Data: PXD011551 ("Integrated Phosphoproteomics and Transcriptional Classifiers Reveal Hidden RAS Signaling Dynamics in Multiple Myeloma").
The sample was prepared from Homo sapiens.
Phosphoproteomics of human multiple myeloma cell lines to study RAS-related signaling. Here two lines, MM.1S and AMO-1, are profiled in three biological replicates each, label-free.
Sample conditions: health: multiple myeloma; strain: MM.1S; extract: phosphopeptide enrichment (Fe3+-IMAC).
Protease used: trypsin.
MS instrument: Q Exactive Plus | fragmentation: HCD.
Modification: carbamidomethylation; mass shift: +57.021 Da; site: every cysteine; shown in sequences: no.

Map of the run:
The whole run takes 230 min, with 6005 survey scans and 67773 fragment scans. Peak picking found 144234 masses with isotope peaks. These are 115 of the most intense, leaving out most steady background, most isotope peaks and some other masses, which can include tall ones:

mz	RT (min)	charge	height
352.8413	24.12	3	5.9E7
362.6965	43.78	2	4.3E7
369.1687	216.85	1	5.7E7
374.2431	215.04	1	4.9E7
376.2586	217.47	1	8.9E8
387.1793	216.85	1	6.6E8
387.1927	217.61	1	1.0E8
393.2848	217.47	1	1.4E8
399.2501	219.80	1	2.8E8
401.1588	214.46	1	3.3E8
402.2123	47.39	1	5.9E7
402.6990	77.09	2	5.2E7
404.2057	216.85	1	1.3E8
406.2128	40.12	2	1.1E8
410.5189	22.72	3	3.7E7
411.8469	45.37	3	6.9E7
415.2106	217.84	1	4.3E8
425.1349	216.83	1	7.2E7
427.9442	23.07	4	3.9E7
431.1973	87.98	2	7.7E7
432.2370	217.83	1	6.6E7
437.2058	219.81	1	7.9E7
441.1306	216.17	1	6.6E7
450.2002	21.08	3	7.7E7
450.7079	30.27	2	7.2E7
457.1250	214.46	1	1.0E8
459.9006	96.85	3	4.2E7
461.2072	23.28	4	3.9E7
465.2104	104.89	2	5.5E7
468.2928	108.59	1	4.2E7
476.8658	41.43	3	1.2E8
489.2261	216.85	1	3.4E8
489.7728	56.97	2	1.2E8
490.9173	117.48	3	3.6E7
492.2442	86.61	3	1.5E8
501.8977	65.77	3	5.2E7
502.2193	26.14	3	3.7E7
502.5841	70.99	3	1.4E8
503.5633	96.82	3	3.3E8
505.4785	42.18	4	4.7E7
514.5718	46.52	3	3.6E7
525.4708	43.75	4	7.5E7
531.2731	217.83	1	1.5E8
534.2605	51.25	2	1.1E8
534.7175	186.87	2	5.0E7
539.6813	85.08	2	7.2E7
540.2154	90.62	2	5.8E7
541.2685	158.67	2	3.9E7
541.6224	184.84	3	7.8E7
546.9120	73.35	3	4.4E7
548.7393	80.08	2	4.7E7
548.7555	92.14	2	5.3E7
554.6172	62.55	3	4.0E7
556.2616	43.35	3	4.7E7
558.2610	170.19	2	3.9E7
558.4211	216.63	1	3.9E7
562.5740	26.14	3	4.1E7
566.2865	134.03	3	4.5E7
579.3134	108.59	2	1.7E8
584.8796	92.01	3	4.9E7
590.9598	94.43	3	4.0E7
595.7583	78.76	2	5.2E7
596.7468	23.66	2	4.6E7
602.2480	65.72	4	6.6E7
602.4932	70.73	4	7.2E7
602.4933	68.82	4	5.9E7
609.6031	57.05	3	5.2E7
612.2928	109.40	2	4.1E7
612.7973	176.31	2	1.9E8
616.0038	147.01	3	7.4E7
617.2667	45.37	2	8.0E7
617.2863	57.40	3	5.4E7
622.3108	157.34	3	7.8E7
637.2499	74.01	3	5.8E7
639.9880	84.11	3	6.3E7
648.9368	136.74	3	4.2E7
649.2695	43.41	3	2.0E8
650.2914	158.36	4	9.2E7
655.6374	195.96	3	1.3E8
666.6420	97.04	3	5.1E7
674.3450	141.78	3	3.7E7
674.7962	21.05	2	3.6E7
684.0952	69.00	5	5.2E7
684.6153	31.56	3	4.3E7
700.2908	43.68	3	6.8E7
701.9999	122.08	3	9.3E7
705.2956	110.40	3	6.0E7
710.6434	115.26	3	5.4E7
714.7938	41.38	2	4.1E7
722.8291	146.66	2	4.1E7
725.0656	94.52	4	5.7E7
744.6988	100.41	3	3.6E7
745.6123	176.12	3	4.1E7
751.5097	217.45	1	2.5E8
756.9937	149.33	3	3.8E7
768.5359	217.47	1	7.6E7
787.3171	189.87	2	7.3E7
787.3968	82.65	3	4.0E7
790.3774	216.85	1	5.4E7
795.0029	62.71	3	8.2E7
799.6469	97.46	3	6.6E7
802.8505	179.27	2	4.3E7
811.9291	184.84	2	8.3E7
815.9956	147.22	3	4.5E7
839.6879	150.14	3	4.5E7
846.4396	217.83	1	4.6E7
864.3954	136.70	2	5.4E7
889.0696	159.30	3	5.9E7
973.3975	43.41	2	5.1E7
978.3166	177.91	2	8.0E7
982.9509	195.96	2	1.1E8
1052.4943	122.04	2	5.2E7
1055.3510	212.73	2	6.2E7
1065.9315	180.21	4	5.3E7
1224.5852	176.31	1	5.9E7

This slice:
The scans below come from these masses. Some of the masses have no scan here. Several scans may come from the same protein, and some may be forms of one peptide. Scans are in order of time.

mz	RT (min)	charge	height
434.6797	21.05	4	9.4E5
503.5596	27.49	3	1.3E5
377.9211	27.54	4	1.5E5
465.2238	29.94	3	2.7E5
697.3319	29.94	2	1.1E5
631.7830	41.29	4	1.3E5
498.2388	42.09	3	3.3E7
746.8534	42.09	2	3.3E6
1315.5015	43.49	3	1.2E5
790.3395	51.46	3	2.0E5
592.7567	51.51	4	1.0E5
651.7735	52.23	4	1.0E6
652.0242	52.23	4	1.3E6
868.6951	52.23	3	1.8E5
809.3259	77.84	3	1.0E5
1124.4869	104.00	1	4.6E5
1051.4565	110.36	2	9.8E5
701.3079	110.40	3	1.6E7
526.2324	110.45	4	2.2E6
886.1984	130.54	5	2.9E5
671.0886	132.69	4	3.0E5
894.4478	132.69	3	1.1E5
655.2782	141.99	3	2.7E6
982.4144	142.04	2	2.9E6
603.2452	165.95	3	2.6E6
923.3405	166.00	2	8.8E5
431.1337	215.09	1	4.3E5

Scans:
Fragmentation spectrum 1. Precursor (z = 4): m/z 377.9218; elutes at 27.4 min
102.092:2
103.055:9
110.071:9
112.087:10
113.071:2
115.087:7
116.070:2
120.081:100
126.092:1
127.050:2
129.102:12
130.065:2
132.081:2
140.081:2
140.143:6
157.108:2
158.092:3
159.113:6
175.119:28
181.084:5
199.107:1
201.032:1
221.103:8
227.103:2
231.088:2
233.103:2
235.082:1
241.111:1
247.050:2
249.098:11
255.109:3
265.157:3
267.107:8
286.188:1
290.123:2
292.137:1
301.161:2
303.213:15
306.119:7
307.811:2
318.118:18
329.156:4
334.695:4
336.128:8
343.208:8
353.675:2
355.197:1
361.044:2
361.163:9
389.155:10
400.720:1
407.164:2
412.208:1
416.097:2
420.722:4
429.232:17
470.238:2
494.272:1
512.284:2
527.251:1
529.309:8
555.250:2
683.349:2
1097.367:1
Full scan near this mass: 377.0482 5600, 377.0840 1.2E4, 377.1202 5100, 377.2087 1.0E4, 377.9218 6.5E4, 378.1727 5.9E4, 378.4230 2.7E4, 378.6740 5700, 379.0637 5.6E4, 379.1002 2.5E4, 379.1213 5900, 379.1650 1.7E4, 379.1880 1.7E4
Fragment matches: immonium H 110.071, immonium R-NH3 112.087, immonium F 120.081, y(1)-H2O+ 157.108, y(1)-NH3+ 158.092, y(1)+ 175.119, int. PE-CO 199.107, int. PE 227.103, b(2)-H2O+ 249.098, y(4)++ 265.157, b(2)+ 267.107, y(2)-NH3+ 286.188, y(2)+ 303.213, int. GDR 329.156, y(5)-NH3++ 334.695, b(3)-H3PO4+ 336.128, y(5)++ 343.208, int. PEK 355.197, y(6)++ 400.720, b(4)-H3PO4+ 407.164, b(3)-H2O+ 416.097, y(7)-NH3++ 420.722, y(7)++ 429.232, y(4)-NH3+ 512.284, y(4)+ 529.309
Interpretation: EHS(ph)AFGDRPEKR, probability 99%

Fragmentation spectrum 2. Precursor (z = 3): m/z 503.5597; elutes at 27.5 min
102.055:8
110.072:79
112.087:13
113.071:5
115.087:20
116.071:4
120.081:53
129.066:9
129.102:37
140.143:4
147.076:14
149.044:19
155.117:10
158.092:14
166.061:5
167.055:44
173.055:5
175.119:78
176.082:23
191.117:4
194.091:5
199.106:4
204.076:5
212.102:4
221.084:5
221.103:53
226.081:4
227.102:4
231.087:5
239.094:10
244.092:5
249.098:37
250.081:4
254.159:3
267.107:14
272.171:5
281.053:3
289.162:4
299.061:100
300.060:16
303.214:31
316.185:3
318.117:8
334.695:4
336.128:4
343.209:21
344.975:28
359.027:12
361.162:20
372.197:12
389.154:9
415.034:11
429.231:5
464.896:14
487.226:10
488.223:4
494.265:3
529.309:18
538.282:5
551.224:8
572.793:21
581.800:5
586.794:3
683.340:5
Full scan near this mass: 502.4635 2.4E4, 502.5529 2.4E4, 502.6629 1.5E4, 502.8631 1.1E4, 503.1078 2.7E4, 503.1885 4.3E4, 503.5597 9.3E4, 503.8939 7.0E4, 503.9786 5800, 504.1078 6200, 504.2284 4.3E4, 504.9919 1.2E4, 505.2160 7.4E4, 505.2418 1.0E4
The same neutral mass as scan 1, at another charge and at about the same time. Recurring here: that scan's b(2)+, y(1)+, y(2)+, y(4)+, y(5)++ and y(7)++.
Fragment matches: a(1)+ 102.055, immonium H 110.072, immonium R-NH3 112.087, immonium F 120.081, y(1)-NH3+ 158.092, y(1)+ 175.119, b(2)-H2O+ 249.098, b(2)+ 267.107, y(2)+ 303.214, y(5)-NH3++ 334.695, b(3)-H3PO4+ 336.128, y(5)++ 343.209, y(7)++ 429.231, y(4)+ 529.309, y(9)++ 538.282, y(10)-H3PO4++ 572.793
Interpretation: EHS(ph)AFGDRPEKR, probability 99%

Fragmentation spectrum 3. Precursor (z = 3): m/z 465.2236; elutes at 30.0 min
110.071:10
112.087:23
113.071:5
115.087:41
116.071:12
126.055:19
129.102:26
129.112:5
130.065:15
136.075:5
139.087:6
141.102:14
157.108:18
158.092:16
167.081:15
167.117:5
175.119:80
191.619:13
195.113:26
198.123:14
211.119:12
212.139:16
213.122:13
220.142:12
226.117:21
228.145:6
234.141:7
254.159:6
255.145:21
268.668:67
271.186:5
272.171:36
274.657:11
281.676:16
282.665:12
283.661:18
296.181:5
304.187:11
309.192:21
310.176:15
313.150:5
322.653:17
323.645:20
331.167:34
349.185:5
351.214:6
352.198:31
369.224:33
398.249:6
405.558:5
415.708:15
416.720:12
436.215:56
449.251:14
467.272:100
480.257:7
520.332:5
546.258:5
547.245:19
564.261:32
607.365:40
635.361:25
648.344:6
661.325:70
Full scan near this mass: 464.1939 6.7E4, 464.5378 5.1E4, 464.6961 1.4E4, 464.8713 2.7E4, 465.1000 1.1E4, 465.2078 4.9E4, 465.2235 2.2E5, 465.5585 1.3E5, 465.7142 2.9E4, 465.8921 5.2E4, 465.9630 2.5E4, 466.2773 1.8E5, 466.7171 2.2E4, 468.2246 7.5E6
Fragment matches: immonium R-NH3 112.087, immonium R 129.112, y(1)-H2O+ 157.108, y(1)-NH3+ 158.092, y(1)+ 175.119, b(2)-NH3+ 211.119, b(2)+ 228.145, b(5)-H3PO4++ 234.141, a(3)+ 271.186, b(6)-H3PO4++ 282.665, int. PQS 313.150, b(6)-H2O++ 322.653, y(6)++ 331.167, y(3)+ 349.185, b(4)+ 398.249, y(4)+ 436.215, b(5)-H3PO4+ 467.272, y(5)-H2O+ 546.258, b(5)-H2O+ 547.245, b(7)-H3PO4+ 635.361, y(6)+ 661.325
Interpretation: ARAVS(ph)PAPQSSSR, probability 99%

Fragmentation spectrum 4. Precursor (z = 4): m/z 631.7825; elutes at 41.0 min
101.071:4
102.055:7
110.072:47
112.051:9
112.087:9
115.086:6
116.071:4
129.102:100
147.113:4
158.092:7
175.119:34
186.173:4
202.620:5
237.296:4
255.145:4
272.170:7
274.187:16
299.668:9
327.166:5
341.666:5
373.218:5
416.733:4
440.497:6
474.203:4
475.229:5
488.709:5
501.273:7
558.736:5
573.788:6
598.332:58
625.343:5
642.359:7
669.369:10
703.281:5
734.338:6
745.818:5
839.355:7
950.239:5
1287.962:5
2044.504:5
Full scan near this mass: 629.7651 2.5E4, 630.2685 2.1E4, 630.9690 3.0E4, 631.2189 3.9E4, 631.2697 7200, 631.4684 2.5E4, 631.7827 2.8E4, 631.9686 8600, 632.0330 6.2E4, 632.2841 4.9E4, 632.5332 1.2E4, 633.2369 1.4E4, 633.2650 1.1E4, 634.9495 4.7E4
Fragment matches: immonium Q 101.071, immonium E 102.055, immonium H 110.072, immonium R-NH3 112.087, y(1)-NH3+ 158.092, y(1)+ 175.119, y(2)-NH3+ 255.145, y(2)+ 272.170, y(5)++ 299.668, int. PQT 327.166, y(3)+ 373.218, b(5)+ 475.229, y(4)+ 501.273, y(5)+ 598.332, y(6)+ 669.369
Interpretation: RGSSSSS(ph)PEHSASSDSTKAPQTPR, probability 40%; or RGSSSSSPEHS(ph)ASSDSTKAPQTPR, probability 10%; or RGSSSSSPEHSASS(ph)DSTKAPQTPR, probability 10%; or RGSSSSSPEHSAS(ph)SDSTKAPQTPR, probability 5%
Too few site-determining ions to place the modification firmly.

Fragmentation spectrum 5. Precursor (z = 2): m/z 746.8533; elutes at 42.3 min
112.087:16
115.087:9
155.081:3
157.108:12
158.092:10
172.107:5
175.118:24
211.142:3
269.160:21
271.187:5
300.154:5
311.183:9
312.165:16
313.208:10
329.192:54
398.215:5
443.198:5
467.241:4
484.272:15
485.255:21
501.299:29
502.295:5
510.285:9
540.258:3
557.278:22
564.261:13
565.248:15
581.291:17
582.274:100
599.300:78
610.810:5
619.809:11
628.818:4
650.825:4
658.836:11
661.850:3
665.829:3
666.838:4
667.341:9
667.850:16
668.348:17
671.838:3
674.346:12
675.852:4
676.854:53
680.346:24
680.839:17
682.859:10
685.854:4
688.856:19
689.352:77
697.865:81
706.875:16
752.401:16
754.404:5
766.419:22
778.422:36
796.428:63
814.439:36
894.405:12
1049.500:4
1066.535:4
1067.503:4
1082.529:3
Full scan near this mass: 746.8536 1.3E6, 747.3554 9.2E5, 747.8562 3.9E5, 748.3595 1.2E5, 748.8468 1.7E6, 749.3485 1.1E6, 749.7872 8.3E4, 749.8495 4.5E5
Fragment matches: immonium R-NH3 112.087, int. PG 155.081, y(1)-H2O+ 157.108, y(1)-NH3+ 158.092, y(1)+ 175.118, int. PL 211.142, y(3)-H2O+ 311.183, y(3)-NH3+ 312.165, b(2)+ 313.208, y(3)+ 329.192, y(4)-H3PO4+ 398.215, int. RGND 443.198, b(4)+ 484.272, b(5)-H2O+ 581.291, b(5)-NH3+ 582.274, b(5)+ 599.300, b(12)-H3PO4++ 610.810, y(12)-H3PO4++ 619.809, parent-H3PO4++ 697.865, y(8)-H3PO4+ 796.428, y(8)+ 894.405, b(10)-H3PO4+ 1066.535
Interpretation: RRGNDPLTSS(ph)PGR, probability 95%

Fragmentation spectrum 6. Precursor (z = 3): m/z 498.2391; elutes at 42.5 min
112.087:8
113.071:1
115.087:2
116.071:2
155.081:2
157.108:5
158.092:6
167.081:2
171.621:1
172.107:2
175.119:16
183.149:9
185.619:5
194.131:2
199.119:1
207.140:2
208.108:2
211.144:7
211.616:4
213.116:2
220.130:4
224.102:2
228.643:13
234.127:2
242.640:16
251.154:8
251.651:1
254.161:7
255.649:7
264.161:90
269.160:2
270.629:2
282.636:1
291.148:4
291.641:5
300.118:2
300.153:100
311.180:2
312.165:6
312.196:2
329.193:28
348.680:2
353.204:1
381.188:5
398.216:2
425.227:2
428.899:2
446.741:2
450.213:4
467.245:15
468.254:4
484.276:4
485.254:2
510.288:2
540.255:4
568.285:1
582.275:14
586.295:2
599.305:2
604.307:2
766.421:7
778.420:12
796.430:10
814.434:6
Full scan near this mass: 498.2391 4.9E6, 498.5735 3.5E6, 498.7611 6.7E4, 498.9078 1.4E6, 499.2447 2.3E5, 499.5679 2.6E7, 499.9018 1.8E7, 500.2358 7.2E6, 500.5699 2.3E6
Same neutral mass as scan 5, in a different charge state and at about the same time. Recurring here: scan 5's b(4)+, b(5)+, y(1)+ and y(3)+.
Fragment matches: immonium R-NH3 112.087, int. PG 155.081, b(2)++ 157.108, y(1)-NH3+ 158.092, y(1)+ 175.119, int. PL-CO 183.149, b(3)++ 185.619, int. PL 211.144, b(4)-NH3++ 234.127, b(4)++ 242.640, b(5)-H2O++ 291.148, b(5)-NH3++ 291.641, b(5)++ 300.153, y(3)-NH3+ 312.165, y(3)+ 329.193, b(6)++ 348.680, b(3)-NH3+ 353.204, y(4)-H3PO4+ 398.216, b(8)-H2O++ 446.741, b(4)-NH3+ 467.245, b(4)+ 484.276, b(5)-NH3+ 582.275, y(6)-H3PO4+ 586.295, b(5)+ 599.305, y(8)-H3PO4+ 796.430
Interpretation: RRGNDPLTSS(ph)PGR, probability 75%; or RRGNDPLT(ph)SSPGR, probability 15%; or RRGNDPLTS(ph)SPGR, probability 10%
Too few site-determining ions to place the modification firmly.

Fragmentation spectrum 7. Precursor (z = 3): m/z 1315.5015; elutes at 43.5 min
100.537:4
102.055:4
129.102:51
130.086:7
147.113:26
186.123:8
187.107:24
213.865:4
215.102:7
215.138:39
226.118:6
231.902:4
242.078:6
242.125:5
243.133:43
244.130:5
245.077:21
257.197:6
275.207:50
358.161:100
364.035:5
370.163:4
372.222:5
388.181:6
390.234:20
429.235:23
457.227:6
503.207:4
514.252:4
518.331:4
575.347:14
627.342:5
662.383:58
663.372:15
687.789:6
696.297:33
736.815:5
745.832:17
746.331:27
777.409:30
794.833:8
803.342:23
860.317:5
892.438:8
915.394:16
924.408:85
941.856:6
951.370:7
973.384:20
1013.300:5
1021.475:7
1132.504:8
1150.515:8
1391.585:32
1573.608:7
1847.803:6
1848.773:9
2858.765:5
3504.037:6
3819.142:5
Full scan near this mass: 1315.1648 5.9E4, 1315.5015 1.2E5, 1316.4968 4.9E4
Fragment matches: none made
Interpretation: unidentified

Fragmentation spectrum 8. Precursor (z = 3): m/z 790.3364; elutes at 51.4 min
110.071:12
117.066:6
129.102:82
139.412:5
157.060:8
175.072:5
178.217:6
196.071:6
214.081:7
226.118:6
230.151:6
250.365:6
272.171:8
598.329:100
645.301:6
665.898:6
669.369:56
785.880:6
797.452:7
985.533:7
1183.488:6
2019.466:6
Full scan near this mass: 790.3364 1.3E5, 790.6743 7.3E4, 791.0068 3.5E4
Fragment matches: immonium H 110.071, a(2)+ 117.066, int. SS-H2O 157.060, int. SS 175.072, b(3)-H2O+ 214.081, int. PQ 226.118, int. TK 230.151, y(2)+ 272.171, y(5)+ 598.329, y(6)+ 669.369, y(7)+ 797.452, y(9)+ 985.533
Interpretation: GSSSSS(ph)PEHSASSDSTKAPQTPR picked at isotope +1, probability 20%; or GSSSSSPEHSAS(ph)SDSTKAPQTPR picked at isotope +1, probability 5%; or GSSSSSPEHSASS(ph)DSTKAPQTPR picked at isotope +1, probability 5%; or GSSSSSPEHS(ph)ASSDSTKAPQTPR picked at isotope +1, probability 5%
Too few site-determining ions to place the modification firmly.

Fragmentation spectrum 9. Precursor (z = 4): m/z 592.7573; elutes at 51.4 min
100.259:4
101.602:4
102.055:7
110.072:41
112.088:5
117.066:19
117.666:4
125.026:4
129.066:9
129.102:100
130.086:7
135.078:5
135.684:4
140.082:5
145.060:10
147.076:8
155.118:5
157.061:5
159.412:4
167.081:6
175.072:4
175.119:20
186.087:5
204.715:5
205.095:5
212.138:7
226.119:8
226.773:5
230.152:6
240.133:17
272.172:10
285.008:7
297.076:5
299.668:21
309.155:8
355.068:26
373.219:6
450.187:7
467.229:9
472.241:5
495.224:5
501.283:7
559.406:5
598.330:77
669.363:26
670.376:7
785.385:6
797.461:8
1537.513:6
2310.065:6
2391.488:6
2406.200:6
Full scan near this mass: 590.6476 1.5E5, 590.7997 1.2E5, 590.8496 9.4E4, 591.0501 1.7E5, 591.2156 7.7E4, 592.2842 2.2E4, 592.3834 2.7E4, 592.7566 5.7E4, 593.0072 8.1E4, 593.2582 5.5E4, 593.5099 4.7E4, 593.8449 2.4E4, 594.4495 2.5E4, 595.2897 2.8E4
Fragment matches: immonium E 102.055, immonium H 110.072, immonium R-NH3 112.088, a(2)+ 117.066, b(2)+ 145.060, int. SS-CO 147.076, int. SS-H2O 157.061, int. SS 175.072, y(1)+ 175.119, int. TK-H2O 212.138, int. PQ 226.119, int. TK 230.152, y(2)+ 272.172, y(5)++ 299.668, y(3)+ 373.219, y(5)+ 598.330, y(6)+ 669.363, y(15)++ 785.385, y(7)+ 797.461
Interpretation: GSSSSS(ph)PEHSASSDSTKAPQTPR, probability 45%; or GSSSS(ph)SPEHSASSDSTKAPQTPR, probability 10%; or GSSS(ph)SSPEHSASSDSTKAPQTPR, probability 10%; or GSS(ph)SSSPEHSASSDSTKAPQTPR, probability 10%
Too few site-determining ions to place the modification firmly.

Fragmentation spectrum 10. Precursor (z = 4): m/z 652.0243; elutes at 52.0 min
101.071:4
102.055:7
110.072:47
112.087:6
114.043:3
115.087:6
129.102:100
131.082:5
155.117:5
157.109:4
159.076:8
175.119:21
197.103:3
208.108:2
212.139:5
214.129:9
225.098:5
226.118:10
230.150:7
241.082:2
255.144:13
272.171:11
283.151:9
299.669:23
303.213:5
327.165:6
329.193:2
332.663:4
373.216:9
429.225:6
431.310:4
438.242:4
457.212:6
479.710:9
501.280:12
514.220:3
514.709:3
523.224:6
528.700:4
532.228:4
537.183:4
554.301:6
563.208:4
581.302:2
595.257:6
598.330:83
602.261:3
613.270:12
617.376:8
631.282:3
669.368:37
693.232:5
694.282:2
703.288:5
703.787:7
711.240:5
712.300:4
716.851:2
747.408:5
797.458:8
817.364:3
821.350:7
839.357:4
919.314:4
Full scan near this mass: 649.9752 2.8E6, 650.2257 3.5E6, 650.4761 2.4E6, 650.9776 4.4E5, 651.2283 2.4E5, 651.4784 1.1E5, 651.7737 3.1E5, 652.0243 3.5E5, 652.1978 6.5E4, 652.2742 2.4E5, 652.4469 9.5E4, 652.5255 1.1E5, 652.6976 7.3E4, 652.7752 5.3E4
Fragment matches: immonium Q 101.071, immonium E 102.055, immonium H 110.072, immonium R-NH3 112.087, int. SA-CO 131.082, y(1)-H2O+ 157.109, int. SA 159.076, y(1)+ 175.119, b(2)-NH3+ 197.103, int. TK-H2O 212.139, b(2)+ 214.129, int. HS 225.098, int. PQ 226.118, int. TK 230.150, y(2)-NH3+ 255.144, y(2)+ 272.171, b(3)-H3PO4+ 283.151, y(5)++ 299.669, int. PQT 327.165, y(3)+ 373.216, b(5)-H3PO4+ 457.212, y(4)+ 501.280, b(5)-H2O+ 537.183, y(5)-NH3+ 581.302, y(5)+ 598.330, y(6)+ 669.368, b(7)-H3PO4+ 711.240, y(14)++ 716.851, y(7)+ 797.458
Interpretation: RGS(ph)SSSS(ph)PEHSASSDSTKAPQTPR picked at isotope +1, probability 30%; or RGS(ph)SSSSPEHS(ph)ASSDSTKAPQTPR picked at isotope +1, probability 10%; or RGS(ph)SSSSPEHSAS(ph)SDSTKAPQTPR picked at isotope +1, probability 5%; or RGS(ph)SSSSPEHSASS(ph)DSTKAPQTPR picked at isotope +1, probability 5%
Too few site-determining ions to place the modification firmly.

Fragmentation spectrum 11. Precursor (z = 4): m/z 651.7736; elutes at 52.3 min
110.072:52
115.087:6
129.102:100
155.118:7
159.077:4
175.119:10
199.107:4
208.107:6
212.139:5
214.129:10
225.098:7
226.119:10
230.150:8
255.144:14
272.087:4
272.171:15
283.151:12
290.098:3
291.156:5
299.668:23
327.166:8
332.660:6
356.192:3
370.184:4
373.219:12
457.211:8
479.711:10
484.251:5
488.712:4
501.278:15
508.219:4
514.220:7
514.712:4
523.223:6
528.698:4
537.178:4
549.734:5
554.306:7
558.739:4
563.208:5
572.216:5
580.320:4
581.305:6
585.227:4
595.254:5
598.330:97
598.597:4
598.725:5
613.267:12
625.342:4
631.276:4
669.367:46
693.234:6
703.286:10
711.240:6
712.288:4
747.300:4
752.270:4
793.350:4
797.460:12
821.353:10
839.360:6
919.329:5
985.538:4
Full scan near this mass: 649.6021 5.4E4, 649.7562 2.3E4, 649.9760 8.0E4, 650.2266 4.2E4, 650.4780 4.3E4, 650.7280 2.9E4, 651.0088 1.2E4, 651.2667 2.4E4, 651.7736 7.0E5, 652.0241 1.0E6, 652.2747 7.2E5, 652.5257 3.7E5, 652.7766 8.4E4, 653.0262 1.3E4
Fragment matches: immonium H 110.072, int. AS 159.077, y(1)+ 175.119, int. TP 199.107, int. TK-H2O 212.139, b(2)+ 214.129, int. PQ 226.119, int. TK 230.150, y(2)-NH3+ 255.144, int. SSD-H2O 272.087, y(2)+ 272.171, b(3)-H3PO4+ 283.151, int. SSD 290.098, y(5)-NH3++ 291.156, y(5)++ 299.668, int. PQT 327.166, y(3)-NH3+ 356.192, b(4)-H3PO4+ 370.184, y(3)+ 373.219, b(5)-H3PO4+ 457.211, y(4)-NH3+ 484.251, y(4)+ 501.278, b(5)-H2O+ 537.178, y(5)-H2O+ 580.320, y(5)-NH3+ 581.305, y(5)+ 598.330, b(7)-H3PO4+ 631.276, y(6)+ 669.367, b(7)-H2O+ 711.240, y(7)+ 797.460, y(9)+ 985.538
Interpretation: RGS(ph)SSSSPEHS(ph)ASSDSTKAPQTPR, probability 25%; or RGS(ph)SSSSPEHSAS(ph)SDSTKAPQTPR, probability 15%; or RGS(ph)SSSSPEHSASS(ph)DSTKAPQTPR, probability 15%; or RGS(ph)SSSS(ph)PEHSASSDSTKAPQTPR, probability 5%
Too few site-determining ions to place the modification firmly.

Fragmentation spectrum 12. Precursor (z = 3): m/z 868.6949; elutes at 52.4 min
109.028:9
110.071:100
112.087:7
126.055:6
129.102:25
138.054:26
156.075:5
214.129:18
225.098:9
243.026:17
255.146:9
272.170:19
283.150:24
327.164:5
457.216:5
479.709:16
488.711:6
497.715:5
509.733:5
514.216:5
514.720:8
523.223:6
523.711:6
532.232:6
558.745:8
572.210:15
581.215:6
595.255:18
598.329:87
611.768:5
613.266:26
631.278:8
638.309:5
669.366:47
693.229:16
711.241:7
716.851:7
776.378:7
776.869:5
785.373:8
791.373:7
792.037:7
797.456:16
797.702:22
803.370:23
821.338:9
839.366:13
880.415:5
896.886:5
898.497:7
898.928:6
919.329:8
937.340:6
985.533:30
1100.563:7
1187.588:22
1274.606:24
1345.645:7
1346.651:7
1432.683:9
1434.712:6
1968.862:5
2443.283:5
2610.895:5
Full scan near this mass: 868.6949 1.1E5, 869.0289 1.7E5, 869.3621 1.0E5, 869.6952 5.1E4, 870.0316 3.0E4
Fragment matches: immonium H 110.071, immonium R-NH3 112.087, b(2)+ 214.129, int. HS 225.098, y(2)-NH3+ 255.146, y(2)+ 272.170, b(3)-H3PO4+ 283.150, int. PQT 327.164, b(5)-H3PO4+ 457.216, b(11)-H3PO4++ 581.215, y(5)+ 598.329, y(6)+ 669.366, b(7)-H3PO4+ 711.241, y(14)++ 716.851, y(15)-H2O++ 776.378, y(15)-NH3++ 776.869, y(15)++ 785.373, y(7)+ 797.456, y(8)+ 898.497, b(9)-H3PO4+ 937.340, y(9)+ 985.533, y(10)+ 1100.563, y(11)+ 1187.588, y(12)+ 1274.606, y(13)+ 1345.645, y(13)+ isotope 1346.651, y(14)+ 1432.683
Interpretation: RGS(ph)SSSS(ph)PEHSASSDSTKAPQTPR, probability 35%; or RGS(ph)SSS(ph)SPEHSASSDSTKAPQTPR, probability 15%; or RGSSS(ph)SS(ph)PEHSASSDSTKAPQTPR, probability 10%; or RGSSSS(ph)S(ph)PEHSASSDSTKAPQTPR, probability 10%
Too few site-determining ions to place the modification firmly.

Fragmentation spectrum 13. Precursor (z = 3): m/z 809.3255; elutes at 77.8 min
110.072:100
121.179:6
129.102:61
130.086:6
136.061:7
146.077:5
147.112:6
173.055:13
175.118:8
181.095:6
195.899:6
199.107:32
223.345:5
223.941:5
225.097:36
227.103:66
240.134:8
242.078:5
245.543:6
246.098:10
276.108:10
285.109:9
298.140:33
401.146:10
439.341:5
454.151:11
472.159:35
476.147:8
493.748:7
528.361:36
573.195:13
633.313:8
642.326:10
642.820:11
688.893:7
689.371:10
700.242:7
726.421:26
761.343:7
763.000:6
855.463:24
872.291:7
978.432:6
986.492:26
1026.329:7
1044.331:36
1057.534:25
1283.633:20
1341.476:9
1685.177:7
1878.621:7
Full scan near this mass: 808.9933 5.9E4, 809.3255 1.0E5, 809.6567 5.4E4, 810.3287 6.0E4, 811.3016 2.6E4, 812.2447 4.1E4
Fragment matches: immonium H 110.072, y(1)-H2O+ 129.102, y(1)-NH3+ 130.086, y(1)+ 147.112, int. GD 173.055, int. PE-CO 199.107, b(2)+ 225.097, int. PE 227.103, b(5)-H2O++ 276.108, b(5)++ 285.109, int. PEA 298.140, int. PMGD 401.146, b(4)-H2O+ 454.151, b(4)+ 472.159, y(4)+ 528.361, int. PMGDGD 573.195, y(11)-H3PO4++ 642.326, y(6)-H3PO4+ 726.421, y(7)-H3PO4+ 855.463, b(8)+ 872.291, b(10)-H2O+ 1026.329, y(9)-H3PO4+ 1057.534, y(11)-H3PO4+ 1283.633, b(13)+ 1341.476
Interpretation: HSCSPMGDGDPEAMEES(ph)PRKK picked at isotope +1, probability 99%

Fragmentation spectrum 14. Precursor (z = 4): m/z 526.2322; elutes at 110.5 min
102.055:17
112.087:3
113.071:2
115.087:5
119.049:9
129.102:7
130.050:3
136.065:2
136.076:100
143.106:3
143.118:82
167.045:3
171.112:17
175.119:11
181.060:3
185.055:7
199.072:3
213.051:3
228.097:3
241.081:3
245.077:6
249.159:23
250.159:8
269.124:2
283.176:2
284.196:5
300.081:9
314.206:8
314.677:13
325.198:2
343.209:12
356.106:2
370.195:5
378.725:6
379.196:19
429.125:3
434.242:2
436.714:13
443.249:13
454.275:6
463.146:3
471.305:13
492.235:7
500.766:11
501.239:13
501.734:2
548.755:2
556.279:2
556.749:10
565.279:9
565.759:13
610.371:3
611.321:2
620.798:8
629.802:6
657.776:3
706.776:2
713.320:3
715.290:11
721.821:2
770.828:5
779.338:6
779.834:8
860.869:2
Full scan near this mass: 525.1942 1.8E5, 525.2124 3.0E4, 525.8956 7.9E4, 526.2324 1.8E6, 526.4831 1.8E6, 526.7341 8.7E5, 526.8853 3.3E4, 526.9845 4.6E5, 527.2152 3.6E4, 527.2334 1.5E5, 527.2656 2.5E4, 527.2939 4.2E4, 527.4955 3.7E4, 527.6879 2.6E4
Fragment matches: immonium E 102.055, immonium R-NH3 112.087, y(1)-H2O+ 129.102, immonium Y 136.076, a(2)+ 143.118, b(2)+ 171.112, int. DE 245.077, b(3)+ 284.196, y(5)++ 314.206, int. RPA 325.198, y(6)++ 378.725, y(7)-H2O++ 434.242, y(7)++ 443.249, y(4)-NH3+ 454.275, y(4)+ 471.305, y(8)++ 500.766, parent-H3PO4++++ 501.734, y(9)-H2O++ 556.279, y(9)++ 565.279, y(5)-NH3+ 610.371, y(10)-H2O++ 620.798, y(10)++ 629.802, y(12)-H3PO4++ 721.821, y(12)++ 770.828, y(13)-H3PO4++ 779.338, y(13)-H3PO4++ isotope 779.834, y(14)-H3PO4++ 860.869
Interpretation: GLLYDS(ph)DEEDEERPARK, probability 98%

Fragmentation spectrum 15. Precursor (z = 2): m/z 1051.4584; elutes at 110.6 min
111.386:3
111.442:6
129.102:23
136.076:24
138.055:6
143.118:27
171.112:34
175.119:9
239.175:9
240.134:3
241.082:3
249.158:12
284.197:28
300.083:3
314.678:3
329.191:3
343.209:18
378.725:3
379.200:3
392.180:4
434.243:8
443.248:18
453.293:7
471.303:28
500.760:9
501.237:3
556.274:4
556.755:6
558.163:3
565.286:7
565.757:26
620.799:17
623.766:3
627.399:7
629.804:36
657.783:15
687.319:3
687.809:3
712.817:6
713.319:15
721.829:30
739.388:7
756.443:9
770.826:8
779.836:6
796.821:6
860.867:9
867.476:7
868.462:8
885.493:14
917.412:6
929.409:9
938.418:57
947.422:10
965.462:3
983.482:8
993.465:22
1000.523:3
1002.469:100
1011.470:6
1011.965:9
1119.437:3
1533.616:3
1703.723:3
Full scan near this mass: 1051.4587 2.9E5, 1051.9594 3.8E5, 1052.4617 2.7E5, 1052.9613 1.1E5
The same neutral mass as scan 14, at another charge and at about the same time. Shared peaks include that scan's b(2)+, b(3)+, y(4)+, y(8)++, y(9)++, y(10)++ and y(12)++.
Fragment matches: y(1)-H2O+ 129.102, immonium Y 136.076, a(2)+ 143.118, b(2)+ 171.112, b(3)+ 284.197, int. LYD 392.180, y(4)-H2O+ 453.293, y(4)+ 471.303, y(8)++ 500.760, y(9)-H2O++ 556.274, y(9)++ 565.286, y(10)-H2O++ 620.799, y(5)+ 627.399, y(10)++ 629.804, y(11)++ 687.319, y(12)-H3PO4++ 721.829, y(6)+ 756.443, y(12)++ 770.826, y(14)-H3PO4++ 860.867, y(7)-H2O+ 867.476, y(7)-NH3+ 868.462, y(7)+ 885.493, y(15)-H3PO4++ 917.412, b(16)-H3PO4++ 929.409, y(8)-NH3+ 983.482, y(8)+ 1000.523, parent-H3PO4++ 1002.469, b(10)-H3PO4+ 1119.437, b(13)-H3PO4+ 1533.616
Interpretation: GLLYDS(ph)DEEDEERPARK, probability 99%

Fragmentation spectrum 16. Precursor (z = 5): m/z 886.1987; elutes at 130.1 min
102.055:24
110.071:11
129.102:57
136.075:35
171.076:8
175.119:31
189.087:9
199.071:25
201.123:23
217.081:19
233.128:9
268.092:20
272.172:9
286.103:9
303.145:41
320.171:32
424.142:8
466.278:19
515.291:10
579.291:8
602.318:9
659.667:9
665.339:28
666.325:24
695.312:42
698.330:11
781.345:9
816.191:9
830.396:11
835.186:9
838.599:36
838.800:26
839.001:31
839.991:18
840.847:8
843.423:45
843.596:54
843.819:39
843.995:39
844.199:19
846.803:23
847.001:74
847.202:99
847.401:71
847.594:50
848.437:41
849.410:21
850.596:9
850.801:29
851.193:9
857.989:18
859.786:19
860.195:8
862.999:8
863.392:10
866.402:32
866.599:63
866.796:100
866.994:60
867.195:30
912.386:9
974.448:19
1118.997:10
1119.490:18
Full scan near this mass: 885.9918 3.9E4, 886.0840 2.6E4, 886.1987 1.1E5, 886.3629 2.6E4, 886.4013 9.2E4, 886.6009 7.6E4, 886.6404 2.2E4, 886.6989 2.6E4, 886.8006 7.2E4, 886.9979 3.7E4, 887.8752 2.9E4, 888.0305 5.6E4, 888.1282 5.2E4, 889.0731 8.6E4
Fragment matches: immonium E 102.055, immonium H 110.071, immonium Y 136.075, y(1)+ 175.119, y(2)+ 272.172, b(2)-NH3+ 303.145, b(2)+ 320.171, y(4)+ 466.278, b(5)+ 695.312, parent-H3PO4^5 866.402, parent-H3PO4^5 isotope 866.599, parent-H3PO4^5 2nd isotope 866.796, parent-H3PO4^5 3rd isotope 866.994
Interpretation: YRPYDGAAS(ph)AYAQNYRYPEPERPSSRASHS(ph)SERPPPR picked at isotope +1, probability 5%; or YRPYDGAAS(ph)AYAQNYRYPEPERPSSRASHSS(ph)ERPPPR picked at isotope +1, probability 5%; or YRPYDGAAS(ph)AYAQNYRYPEPERPSSRAS(ph)HSSERPPPR picked at isotope +1, probability 5%; or YRPYDGAAS(ph)AYAQNYRYPEPERPS(ph)SRASHSSERPPPR picked at isotope +1, probability 5%
Too few site-determining ions to place the modification firmly.

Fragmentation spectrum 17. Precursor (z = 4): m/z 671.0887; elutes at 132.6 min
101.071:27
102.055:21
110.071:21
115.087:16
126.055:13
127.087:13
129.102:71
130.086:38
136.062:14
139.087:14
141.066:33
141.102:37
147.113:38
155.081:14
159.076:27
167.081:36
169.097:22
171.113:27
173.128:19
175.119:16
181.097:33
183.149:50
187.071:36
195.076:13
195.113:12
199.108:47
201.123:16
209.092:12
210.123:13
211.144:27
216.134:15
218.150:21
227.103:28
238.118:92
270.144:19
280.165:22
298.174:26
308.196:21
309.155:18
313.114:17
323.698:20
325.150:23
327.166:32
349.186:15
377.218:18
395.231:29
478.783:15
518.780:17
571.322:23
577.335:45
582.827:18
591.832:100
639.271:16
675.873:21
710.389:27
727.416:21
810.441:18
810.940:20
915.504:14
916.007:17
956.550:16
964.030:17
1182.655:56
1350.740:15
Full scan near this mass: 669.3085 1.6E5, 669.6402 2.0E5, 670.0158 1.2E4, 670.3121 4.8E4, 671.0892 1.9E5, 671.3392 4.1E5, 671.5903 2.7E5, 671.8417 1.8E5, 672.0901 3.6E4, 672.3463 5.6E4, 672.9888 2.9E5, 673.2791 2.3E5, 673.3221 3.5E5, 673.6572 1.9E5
Fragment matches: immonium Q 101.071, immonium E 102.055, y(1)-H2O+ 129.102, y(1)-NH3+ 130.086, y(1)+ 147.113, a(2)+ 159.076, b(2)+ 187.071, y(2)-NH3+ 201.123, y(2)+ 218.150, int. PLS-H2O 280.165, int. PLS 298.174, int. PPL 308.196, int. PTQ-H2O 309.155, b(4)-H2O+ 313.114, int. PTQ 327.166, int. PPLS 395.231, y(9)++ 478.783, y(6)+ 571.322, y(11)-H2O++ 582.827, y(11)++ 591.832, b(7)-H2O+ 639.271, y(13)++ 675.873, y(7)-NH3+ 710.389, y(7)+ 727.416, y(16)-H3PO4++ 810.441, y(16)-H3PO4++ isotope 810.940, y(18)-H3PO4++ 915.504, y(18)-H3PO4++ isotope 916.007, y(9)+ 956.550, y(19)-H3PO4++ 964.030, y(11)+ 1182.655, y(13)+ 1350.740
Interpretation: ADSGPTQPPLSLS(ph)PAPETKRPGQAAK, probability 85%

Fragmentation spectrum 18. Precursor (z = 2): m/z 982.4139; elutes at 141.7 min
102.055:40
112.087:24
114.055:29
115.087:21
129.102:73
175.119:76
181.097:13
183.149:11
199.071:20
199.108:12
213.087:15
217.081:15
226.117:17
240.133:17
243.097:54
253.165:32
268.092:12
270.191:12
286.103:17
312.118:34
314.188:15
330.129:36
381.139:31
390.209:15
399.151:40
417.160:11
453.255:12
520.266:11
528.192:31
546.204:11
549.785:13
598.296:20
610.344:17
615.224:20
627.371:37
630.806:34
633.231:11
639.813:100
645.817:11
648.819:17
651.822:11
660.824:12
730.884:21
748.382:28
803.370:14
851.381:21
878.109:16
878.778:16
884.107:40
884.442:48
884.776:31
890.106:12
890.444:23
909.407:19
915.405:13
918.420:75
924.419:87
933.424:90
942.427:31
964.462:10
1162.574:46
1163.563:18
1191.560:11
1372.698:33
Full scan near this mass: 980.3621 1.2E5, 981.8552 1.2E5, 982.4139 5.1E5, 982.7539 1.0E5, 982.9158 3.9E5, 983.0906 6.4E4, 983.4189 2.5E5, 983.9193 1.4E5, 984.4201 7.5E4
Fragment matches: immonium E 102.055, immonium R-NH3 112.087, b(1)+ 114.055, y(1)+ 175.119, b(2)+ 243.097, b(3)-H2O+ 312.118, b(3)+ 330.129, b(4)-H2O+ 399.151, b(4)+ 417.160, int. PAQR 453.255, b(5)-H2O+ 528.192, b(5)+ 546.204, y(5)-NH3+ 610.344, b(6)-H2O+ 615.224, y(5)+ 627.371, b(6)+ 633.231, y(12)-H3PO4++ 660.824, parent-H3PO4++ 933.424
Interpretation: (ac)-AESSESFTMASS(ph)PAQRR, probability 95%

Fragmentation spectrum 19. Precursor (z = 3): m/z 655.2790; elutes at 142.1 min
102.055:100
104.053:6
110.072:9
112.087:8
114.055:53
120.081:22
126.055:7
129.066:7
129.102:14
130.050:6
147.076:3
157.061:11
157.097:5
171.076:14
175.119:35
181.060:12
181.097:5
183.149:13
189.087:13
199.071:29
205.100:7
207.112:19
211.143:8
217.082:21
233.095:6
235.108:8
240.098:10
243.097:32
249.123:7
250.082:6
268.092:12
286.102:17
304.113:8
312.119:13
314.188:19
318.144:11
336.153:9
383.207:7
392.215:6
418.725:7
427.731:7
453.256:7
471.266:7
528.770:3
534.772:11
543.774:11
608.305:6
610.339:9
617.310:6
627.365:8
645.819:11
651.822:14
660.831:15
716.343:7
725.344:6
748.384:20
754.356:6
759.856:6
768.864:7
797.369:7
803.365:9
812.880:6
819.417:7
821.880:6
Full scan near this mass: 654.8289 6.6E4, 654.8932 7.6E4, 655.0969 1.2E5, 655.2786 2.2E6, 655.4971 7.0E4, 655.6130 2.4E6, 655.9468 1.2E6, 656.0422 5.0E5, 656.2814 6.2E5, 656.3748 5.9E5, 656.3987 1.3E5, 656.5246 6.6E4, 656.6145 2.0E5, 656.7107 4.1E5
The same neutral mass as scan 18, at another charge and at about the same time. Recurring here: scan 18's b(1)+, b(2)+, y(1)+ and y(5)+.
Fragment matches: immonium E 102.055, immonium M 104.053, immonium R-NH3 112.087, b(1)+ 114.055, immonium F 120.081, y(1)+ 175.119, b(2)+ 243.097, int. ESS-H2O 286.102, int. ESS 304.113, b(3)-H2O+ 312.119, y(5)++ 314.188, int. SFT-H2O 318.144, int. SFT 336.153, y(7)-H3PO4++ 392.215, y(8)-H3PO4++ 427.731, int. PAQR 453.256, y(10)-H3PO4++ 543.774, y(5)-NH3+ 610.339, y(11)-H3PO4++ 617.310, y(5)+ 627.365, y(12)-H3PO4++ 660.831, y(13)-H3PO4++ 725.344, y(14)-H3PO4++ 768.864
Interpretation: (ac)-AESSESFTMASS(ph)PAQRR, probability 80%; or (ac)-AESSESFTMAS(ph)SPAQRR, probability 20%
Too few site-determining ions to place the modification firmly.

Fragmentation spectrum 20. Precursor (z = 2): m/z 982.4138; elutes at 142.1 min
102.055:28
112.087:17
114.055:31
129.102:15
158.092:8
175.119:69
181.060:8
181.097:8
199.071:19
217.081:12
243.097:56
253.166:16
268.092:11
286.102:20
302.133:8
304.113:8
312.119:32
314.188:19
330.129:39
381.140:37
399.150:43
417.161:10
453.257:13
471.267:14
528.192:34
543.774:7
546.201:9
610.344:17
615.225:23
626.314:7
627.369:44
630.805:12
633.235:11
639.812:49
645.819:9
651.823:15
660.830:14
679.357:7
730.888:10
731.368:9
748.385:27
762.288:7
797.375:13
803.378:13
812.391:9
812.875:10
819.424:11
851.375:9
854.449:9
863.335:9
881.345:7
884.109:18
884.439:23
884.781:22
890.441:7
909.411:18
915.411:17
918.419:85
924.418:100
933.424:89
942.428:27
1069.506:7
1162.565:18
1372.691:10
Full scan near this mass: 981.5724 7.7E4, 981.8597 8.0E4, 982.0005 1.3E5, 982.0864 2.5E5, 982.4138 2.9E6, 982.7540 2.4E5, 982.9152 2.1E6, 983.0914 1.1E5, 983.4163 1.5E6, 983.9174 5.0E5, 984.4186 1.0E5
The same precursor as scan 18 and at about the same time. Recurring here: scan 18's b(1)+, b(2)+, b(3)+, b(4)+, b(5)+, b(6)+, y(1)+ and y(5)+.
Fragment matches: immonium E 102.055, immonium R-NH3 112.087, b(1)+ 114.055, y(1)-NH3+ 158.092, y(1)+ 175.119, int. ES-H2O 199.071, int. ES 217.081, b(2)+ 243.097, int. ESS-H2O 286.102, a(3)+ 302.133, int. ESS 304.113, b(3)-H2O+ 312.119, b(3)+ 330.129, b(4)-H2O+ 399.150, b(4)+ 417.161, int. PAQR 453.257, b(5)-H2O+ 528.192, y(10)-H3PO4++ 543.774, b(5)+ 546.201, y(5)-NH3+ 610.344, b(6)-H2O+ 615.225, y(5)+ 627.369, b(6)+ 633.235, y(12)-H3PO4++ 660.830, b(7)-H2O+ 762.288, b(8)-H2O+ 863.335, b(8)+ 881.345, parent-H3PO4++ 933.424
Interpretation: (ac)-AESSESFTMASS(ph)PAQRR, probability 95%

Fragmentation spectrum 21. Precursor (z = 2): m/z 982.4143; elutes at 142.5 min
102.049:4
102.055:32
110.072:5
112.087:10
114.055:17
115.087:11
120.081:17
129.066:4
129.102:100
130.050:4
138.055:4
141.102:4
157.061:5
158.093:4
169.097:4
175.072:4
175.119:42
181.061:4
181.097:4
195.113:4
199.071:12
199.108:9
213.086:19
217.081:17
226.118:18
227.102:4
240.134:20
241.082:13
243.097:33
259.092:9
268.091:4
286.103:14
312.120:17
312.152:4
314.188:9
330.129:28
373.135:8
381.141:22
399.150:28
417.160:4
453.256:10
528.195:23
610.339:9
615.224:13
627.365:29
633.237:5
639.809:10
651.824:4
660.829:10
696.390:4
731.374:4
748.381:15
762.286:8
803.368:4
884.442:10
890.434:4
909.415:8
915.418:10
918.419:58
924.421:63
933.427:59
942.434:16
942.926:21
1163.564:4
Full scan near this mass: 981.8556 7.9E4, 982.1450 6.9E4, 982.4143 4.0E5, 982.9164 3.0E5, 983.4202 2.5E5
The same precursor as scan 18. Shared peaks include that scan's b(1)+, b(2)+, b(3)+, b(4)+, b(6)+, y(1)+ and y(5)+.
Fragment matches: immonium E 102.055, immonium R-NH3 112.087, b(1)+ 114.055, immonium F 120.081, y(1)-NH3+ 158.093, y(1)+ 175.119, b(2)+ 243.097, b(3)-H2O+ 312.120, b(3)+ 330.129, b(4)-H2O+ 399.150, b(4)+ 417.160, int. PAQR 453.256, b(5)-H2O+ 528.195, y(5)-NH3+ 610.339, b(6)-H2O+ 615.224, y(5)+ 627.365, b(6)+ 633.237, y(12)-H3PO4++ 660.829, y(6)-H3PO4+ 696.390, b(7)-H2O+ 762.286, parent-H3PO4++ 933.427
Interpretation: (ac)-AESSESFTMASS(ph)PAQRR, probability 95%

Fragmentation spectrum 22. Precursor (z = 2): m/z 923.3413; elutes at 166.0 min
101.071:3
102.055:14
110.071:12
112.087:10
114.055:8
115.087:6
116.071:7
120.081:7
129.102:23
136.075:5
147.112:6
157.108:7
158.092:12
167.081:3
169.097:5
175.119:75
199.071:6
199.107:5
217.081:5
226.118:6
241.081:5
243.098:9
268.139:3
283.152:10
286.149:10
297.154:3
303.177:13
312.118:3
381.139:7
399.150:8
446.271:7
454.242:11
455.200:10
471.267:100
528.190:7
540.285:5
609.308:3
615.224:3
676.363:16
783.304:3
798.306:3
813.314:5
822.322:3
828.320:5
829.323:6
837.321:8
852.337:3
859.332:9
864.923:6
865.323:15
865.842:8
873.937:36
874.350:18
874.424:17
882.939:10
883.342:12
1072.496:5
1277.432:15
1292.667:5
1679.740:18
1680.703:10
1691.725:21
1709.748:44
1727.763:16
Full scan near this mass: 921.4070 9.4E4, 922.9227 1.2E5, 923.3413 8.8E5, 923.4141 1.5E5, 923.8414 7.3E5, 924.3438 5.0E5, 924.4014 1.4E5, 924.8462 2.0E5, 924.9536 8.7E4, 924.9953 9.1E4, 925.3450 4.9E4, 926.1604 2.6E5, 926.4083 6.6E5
Fragment matches: immonium Q 101.071, immonium E 102.055, immonium R-NH3 112.087, immonium F 120.081, y(1)-H2O+ 157.108, y(1)-NH3+ 158.092, y(1)+ 175.119, y(2)-NH3+ 286.149, int. PAQ 297.154, y(2)+ 303.177, y(4)-NH3+ 454.242, y(4)+ 471.267, y(5)-H3PO4+ 540.285, parent-H3PO4++ 874.350, b(12)-H3PO4+ 1277.432
Interpretation: AESS(ph)ESFTMASS(ph)PAQR, probability 40%; or AESSES(ph)FTMASS(ph)PAQR, probability 25%; or AES(ph)SESFTMASS(ph)PAQR, probability 15%
Too few site-determining ions to place the modification firmly.

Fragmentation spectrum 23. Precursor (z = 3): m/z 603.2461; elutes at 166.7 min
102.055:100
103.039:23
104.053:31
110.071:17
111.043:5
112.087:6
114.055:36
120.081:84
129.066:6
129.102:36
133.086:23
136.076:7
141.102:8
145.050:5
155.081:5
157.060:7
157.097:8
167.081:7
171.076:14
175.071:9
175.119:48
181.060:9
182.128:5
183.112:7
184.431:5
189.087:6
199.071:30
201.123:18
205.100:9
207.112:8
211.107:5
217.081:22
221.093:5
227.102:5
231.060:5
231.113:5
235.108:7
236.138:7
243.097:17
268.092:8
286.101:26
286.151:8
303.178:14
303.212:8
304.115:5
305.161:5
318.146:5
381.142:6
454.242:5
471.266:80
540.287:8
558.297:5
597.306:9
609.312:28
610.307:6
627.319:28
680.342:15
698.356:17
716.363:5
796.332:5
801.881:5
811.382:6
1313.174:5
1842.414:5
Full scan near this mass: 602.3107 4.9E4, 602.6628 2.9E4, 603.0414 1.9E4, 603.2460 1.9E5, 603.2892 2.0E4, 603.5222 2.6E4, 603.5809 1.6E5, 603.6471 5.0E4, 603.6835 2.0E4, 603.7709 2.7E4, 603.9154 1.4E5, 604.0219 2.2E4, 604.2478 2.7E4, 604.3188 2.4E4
Compared with scan 20, this peptide measures about 156.10 Da lighter. Recurring here: scan 20's b(1)+, b(2)+ and y(1)+. Shifted by that mass: scan 20's y(5)+ to 471.266 (y(4)+ here).
Fragment matches: immonium E 102.055, immonium M 104.053, immonium R-NH3 112.087, b(1)+ 114.055, immonium F 120.081, int. SS-H2O 157.060, int. SS 175.071, y(1)+ 175.119, int. ES-CO 189.087, int. ES-H2O 199.071, int. SF-CO 207.112, int. ES 217.081, int. SF 235.108, y(4)++ 236.138, b(2)+ 243.097, int. ESS-H2O 286.101, y(2)-NH3+ 286.151, y(2)+ 303.178, int. ESS 304.115, y(4)-NH3+ 454.242, y(4)+ 471.266, y(5)-H2O+ 540.287, y(5)+ 558.297, y(6)-H3PO4+ 627.319, y(7)-H3PO4+ 698.356, y(7)+ 796.332
Interpretation: (ac)-AESSESFTMAS(ph)SPAQR, probability 65%; or (ac)-AESSESFTMASS(ph)PAQR, probability 25%
Too few site-determining ions to place the modification firmly.

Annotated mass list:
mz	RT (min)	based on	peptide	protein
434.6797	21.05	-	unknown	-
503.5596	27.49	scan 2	EHS(ph)AFGDRPEKR	SEC16A
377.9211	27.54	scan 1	EHS(ph)AFGDRPEKR	SEC16A
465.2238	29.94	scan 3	ARAVS(ph)PAPQSSSR	USP36
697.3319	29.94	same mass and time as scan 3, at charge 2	ARAVS(ph)PAPQSSSR	USP36
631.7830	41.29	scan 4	RGSSSSS(ph)PEHSASSDSTKAPQTPR (only a guess)	USP36, if the peptide is right
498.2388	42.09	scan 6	RRGNDPLTSS(ph)PGR (site uncertain)	MCM2
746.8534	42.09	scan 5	RRGNDPLTSS(ph)PGR	MCM2
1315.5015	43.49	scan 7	unknown	-
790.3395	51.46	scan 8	GSSSSS(ph)PEHSASSDSTKAPQTPR picked at isotope +1 (only a guess)	USP36, if the peptide is right
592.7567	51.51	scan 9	GSSSSS(ph)PEHSASSDSTKAPQTPR (only a guess)	USP36, if the peptide is right
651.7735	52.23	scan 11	RGS(ph)SSSSPEHS(ph)ASSDSTKAPQTPR (only a guess)	USP36, if the peptide is right
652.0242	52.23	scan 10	RGS(ph)SSSS(ph)PEHSASSDSTKAPQTPR picked at isotope +1 (only a guess)	USP36, if the peptide is right
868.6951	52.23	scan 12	RGS(ph)SSSS(ph)PEHSASSDSTKAPQTPR (only a guess)	USP36, if the peptide is right
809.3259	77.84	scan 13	HSCSPMGDGDPEAMEES(ph)PRKK picked at isotope +1	USP36
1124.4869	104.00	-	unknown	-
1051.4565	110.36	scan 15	GLLYDS(ph)DEEDEERPARK	MCM2
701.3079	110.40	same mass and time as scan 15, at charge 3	GLLYDS(ph)DEEDEERPARK	MCM2
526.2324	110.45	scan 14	GLLYDS(ph)DEEDEERPARK	MCM2
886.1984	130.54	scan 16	YRPYDGAAS(ph)AYAQNYRYPEPERPSSRASHS(ph)SERPPPR picked at isotope +1 (only a guess)	SEC16A, if the peptide is right
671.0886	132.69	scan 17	ADSGPTQPPLSLS(ph)PAPETKRPGQAAK	SEC16A
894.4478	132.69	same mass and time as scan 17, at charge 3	ADSGPTQPPLSLS(ph)PAPETKRPGQAAK	SEC16A
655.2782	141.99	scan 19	(ac)-AESSESFTMASS(ph)PAQRR (site uncertain)	MCM2
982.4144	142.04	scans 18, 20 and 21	(ac)-AESSESFTMASS(ph)PAQRR	MCM2
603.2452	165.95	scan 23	(ac)-AESSESFTMAS(ph)SPAQR (site uncertain)	MCM2
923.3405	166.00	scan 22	AESS(ph)ESFTMASS(ph)PAQR (only a guess)	MCM2, if the peptide is right
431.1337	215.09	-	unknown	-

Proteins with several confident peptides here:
- Scans 1, 2 and 17: 2 peptides of Protein transport protein Sec16A (SEC16A, O15027). These scans cover residues 1303-1314 and 2071-2096 of its 2357 residues. Scan 16 may belong here too.
- Scans 3 and 13: 2 peptides of Ubiquitin carboxyl-terminal hydrolase 36 (USP36, Q9P275). These scans cover residues 738-750 and 936-956 of its 1123 residues. Scans 4, 8, 9, 10, 11 and 12 may belong here too.
- Scans 5, 6, 14, 15, 18, 19, 20, 21 and 23: 4 peptides of DNA replication licensing factor MCM2 (MCM2, P49736). These scans cover residues 2-30 and 134-150 of its 904 residues. Scan 22 may belong here too.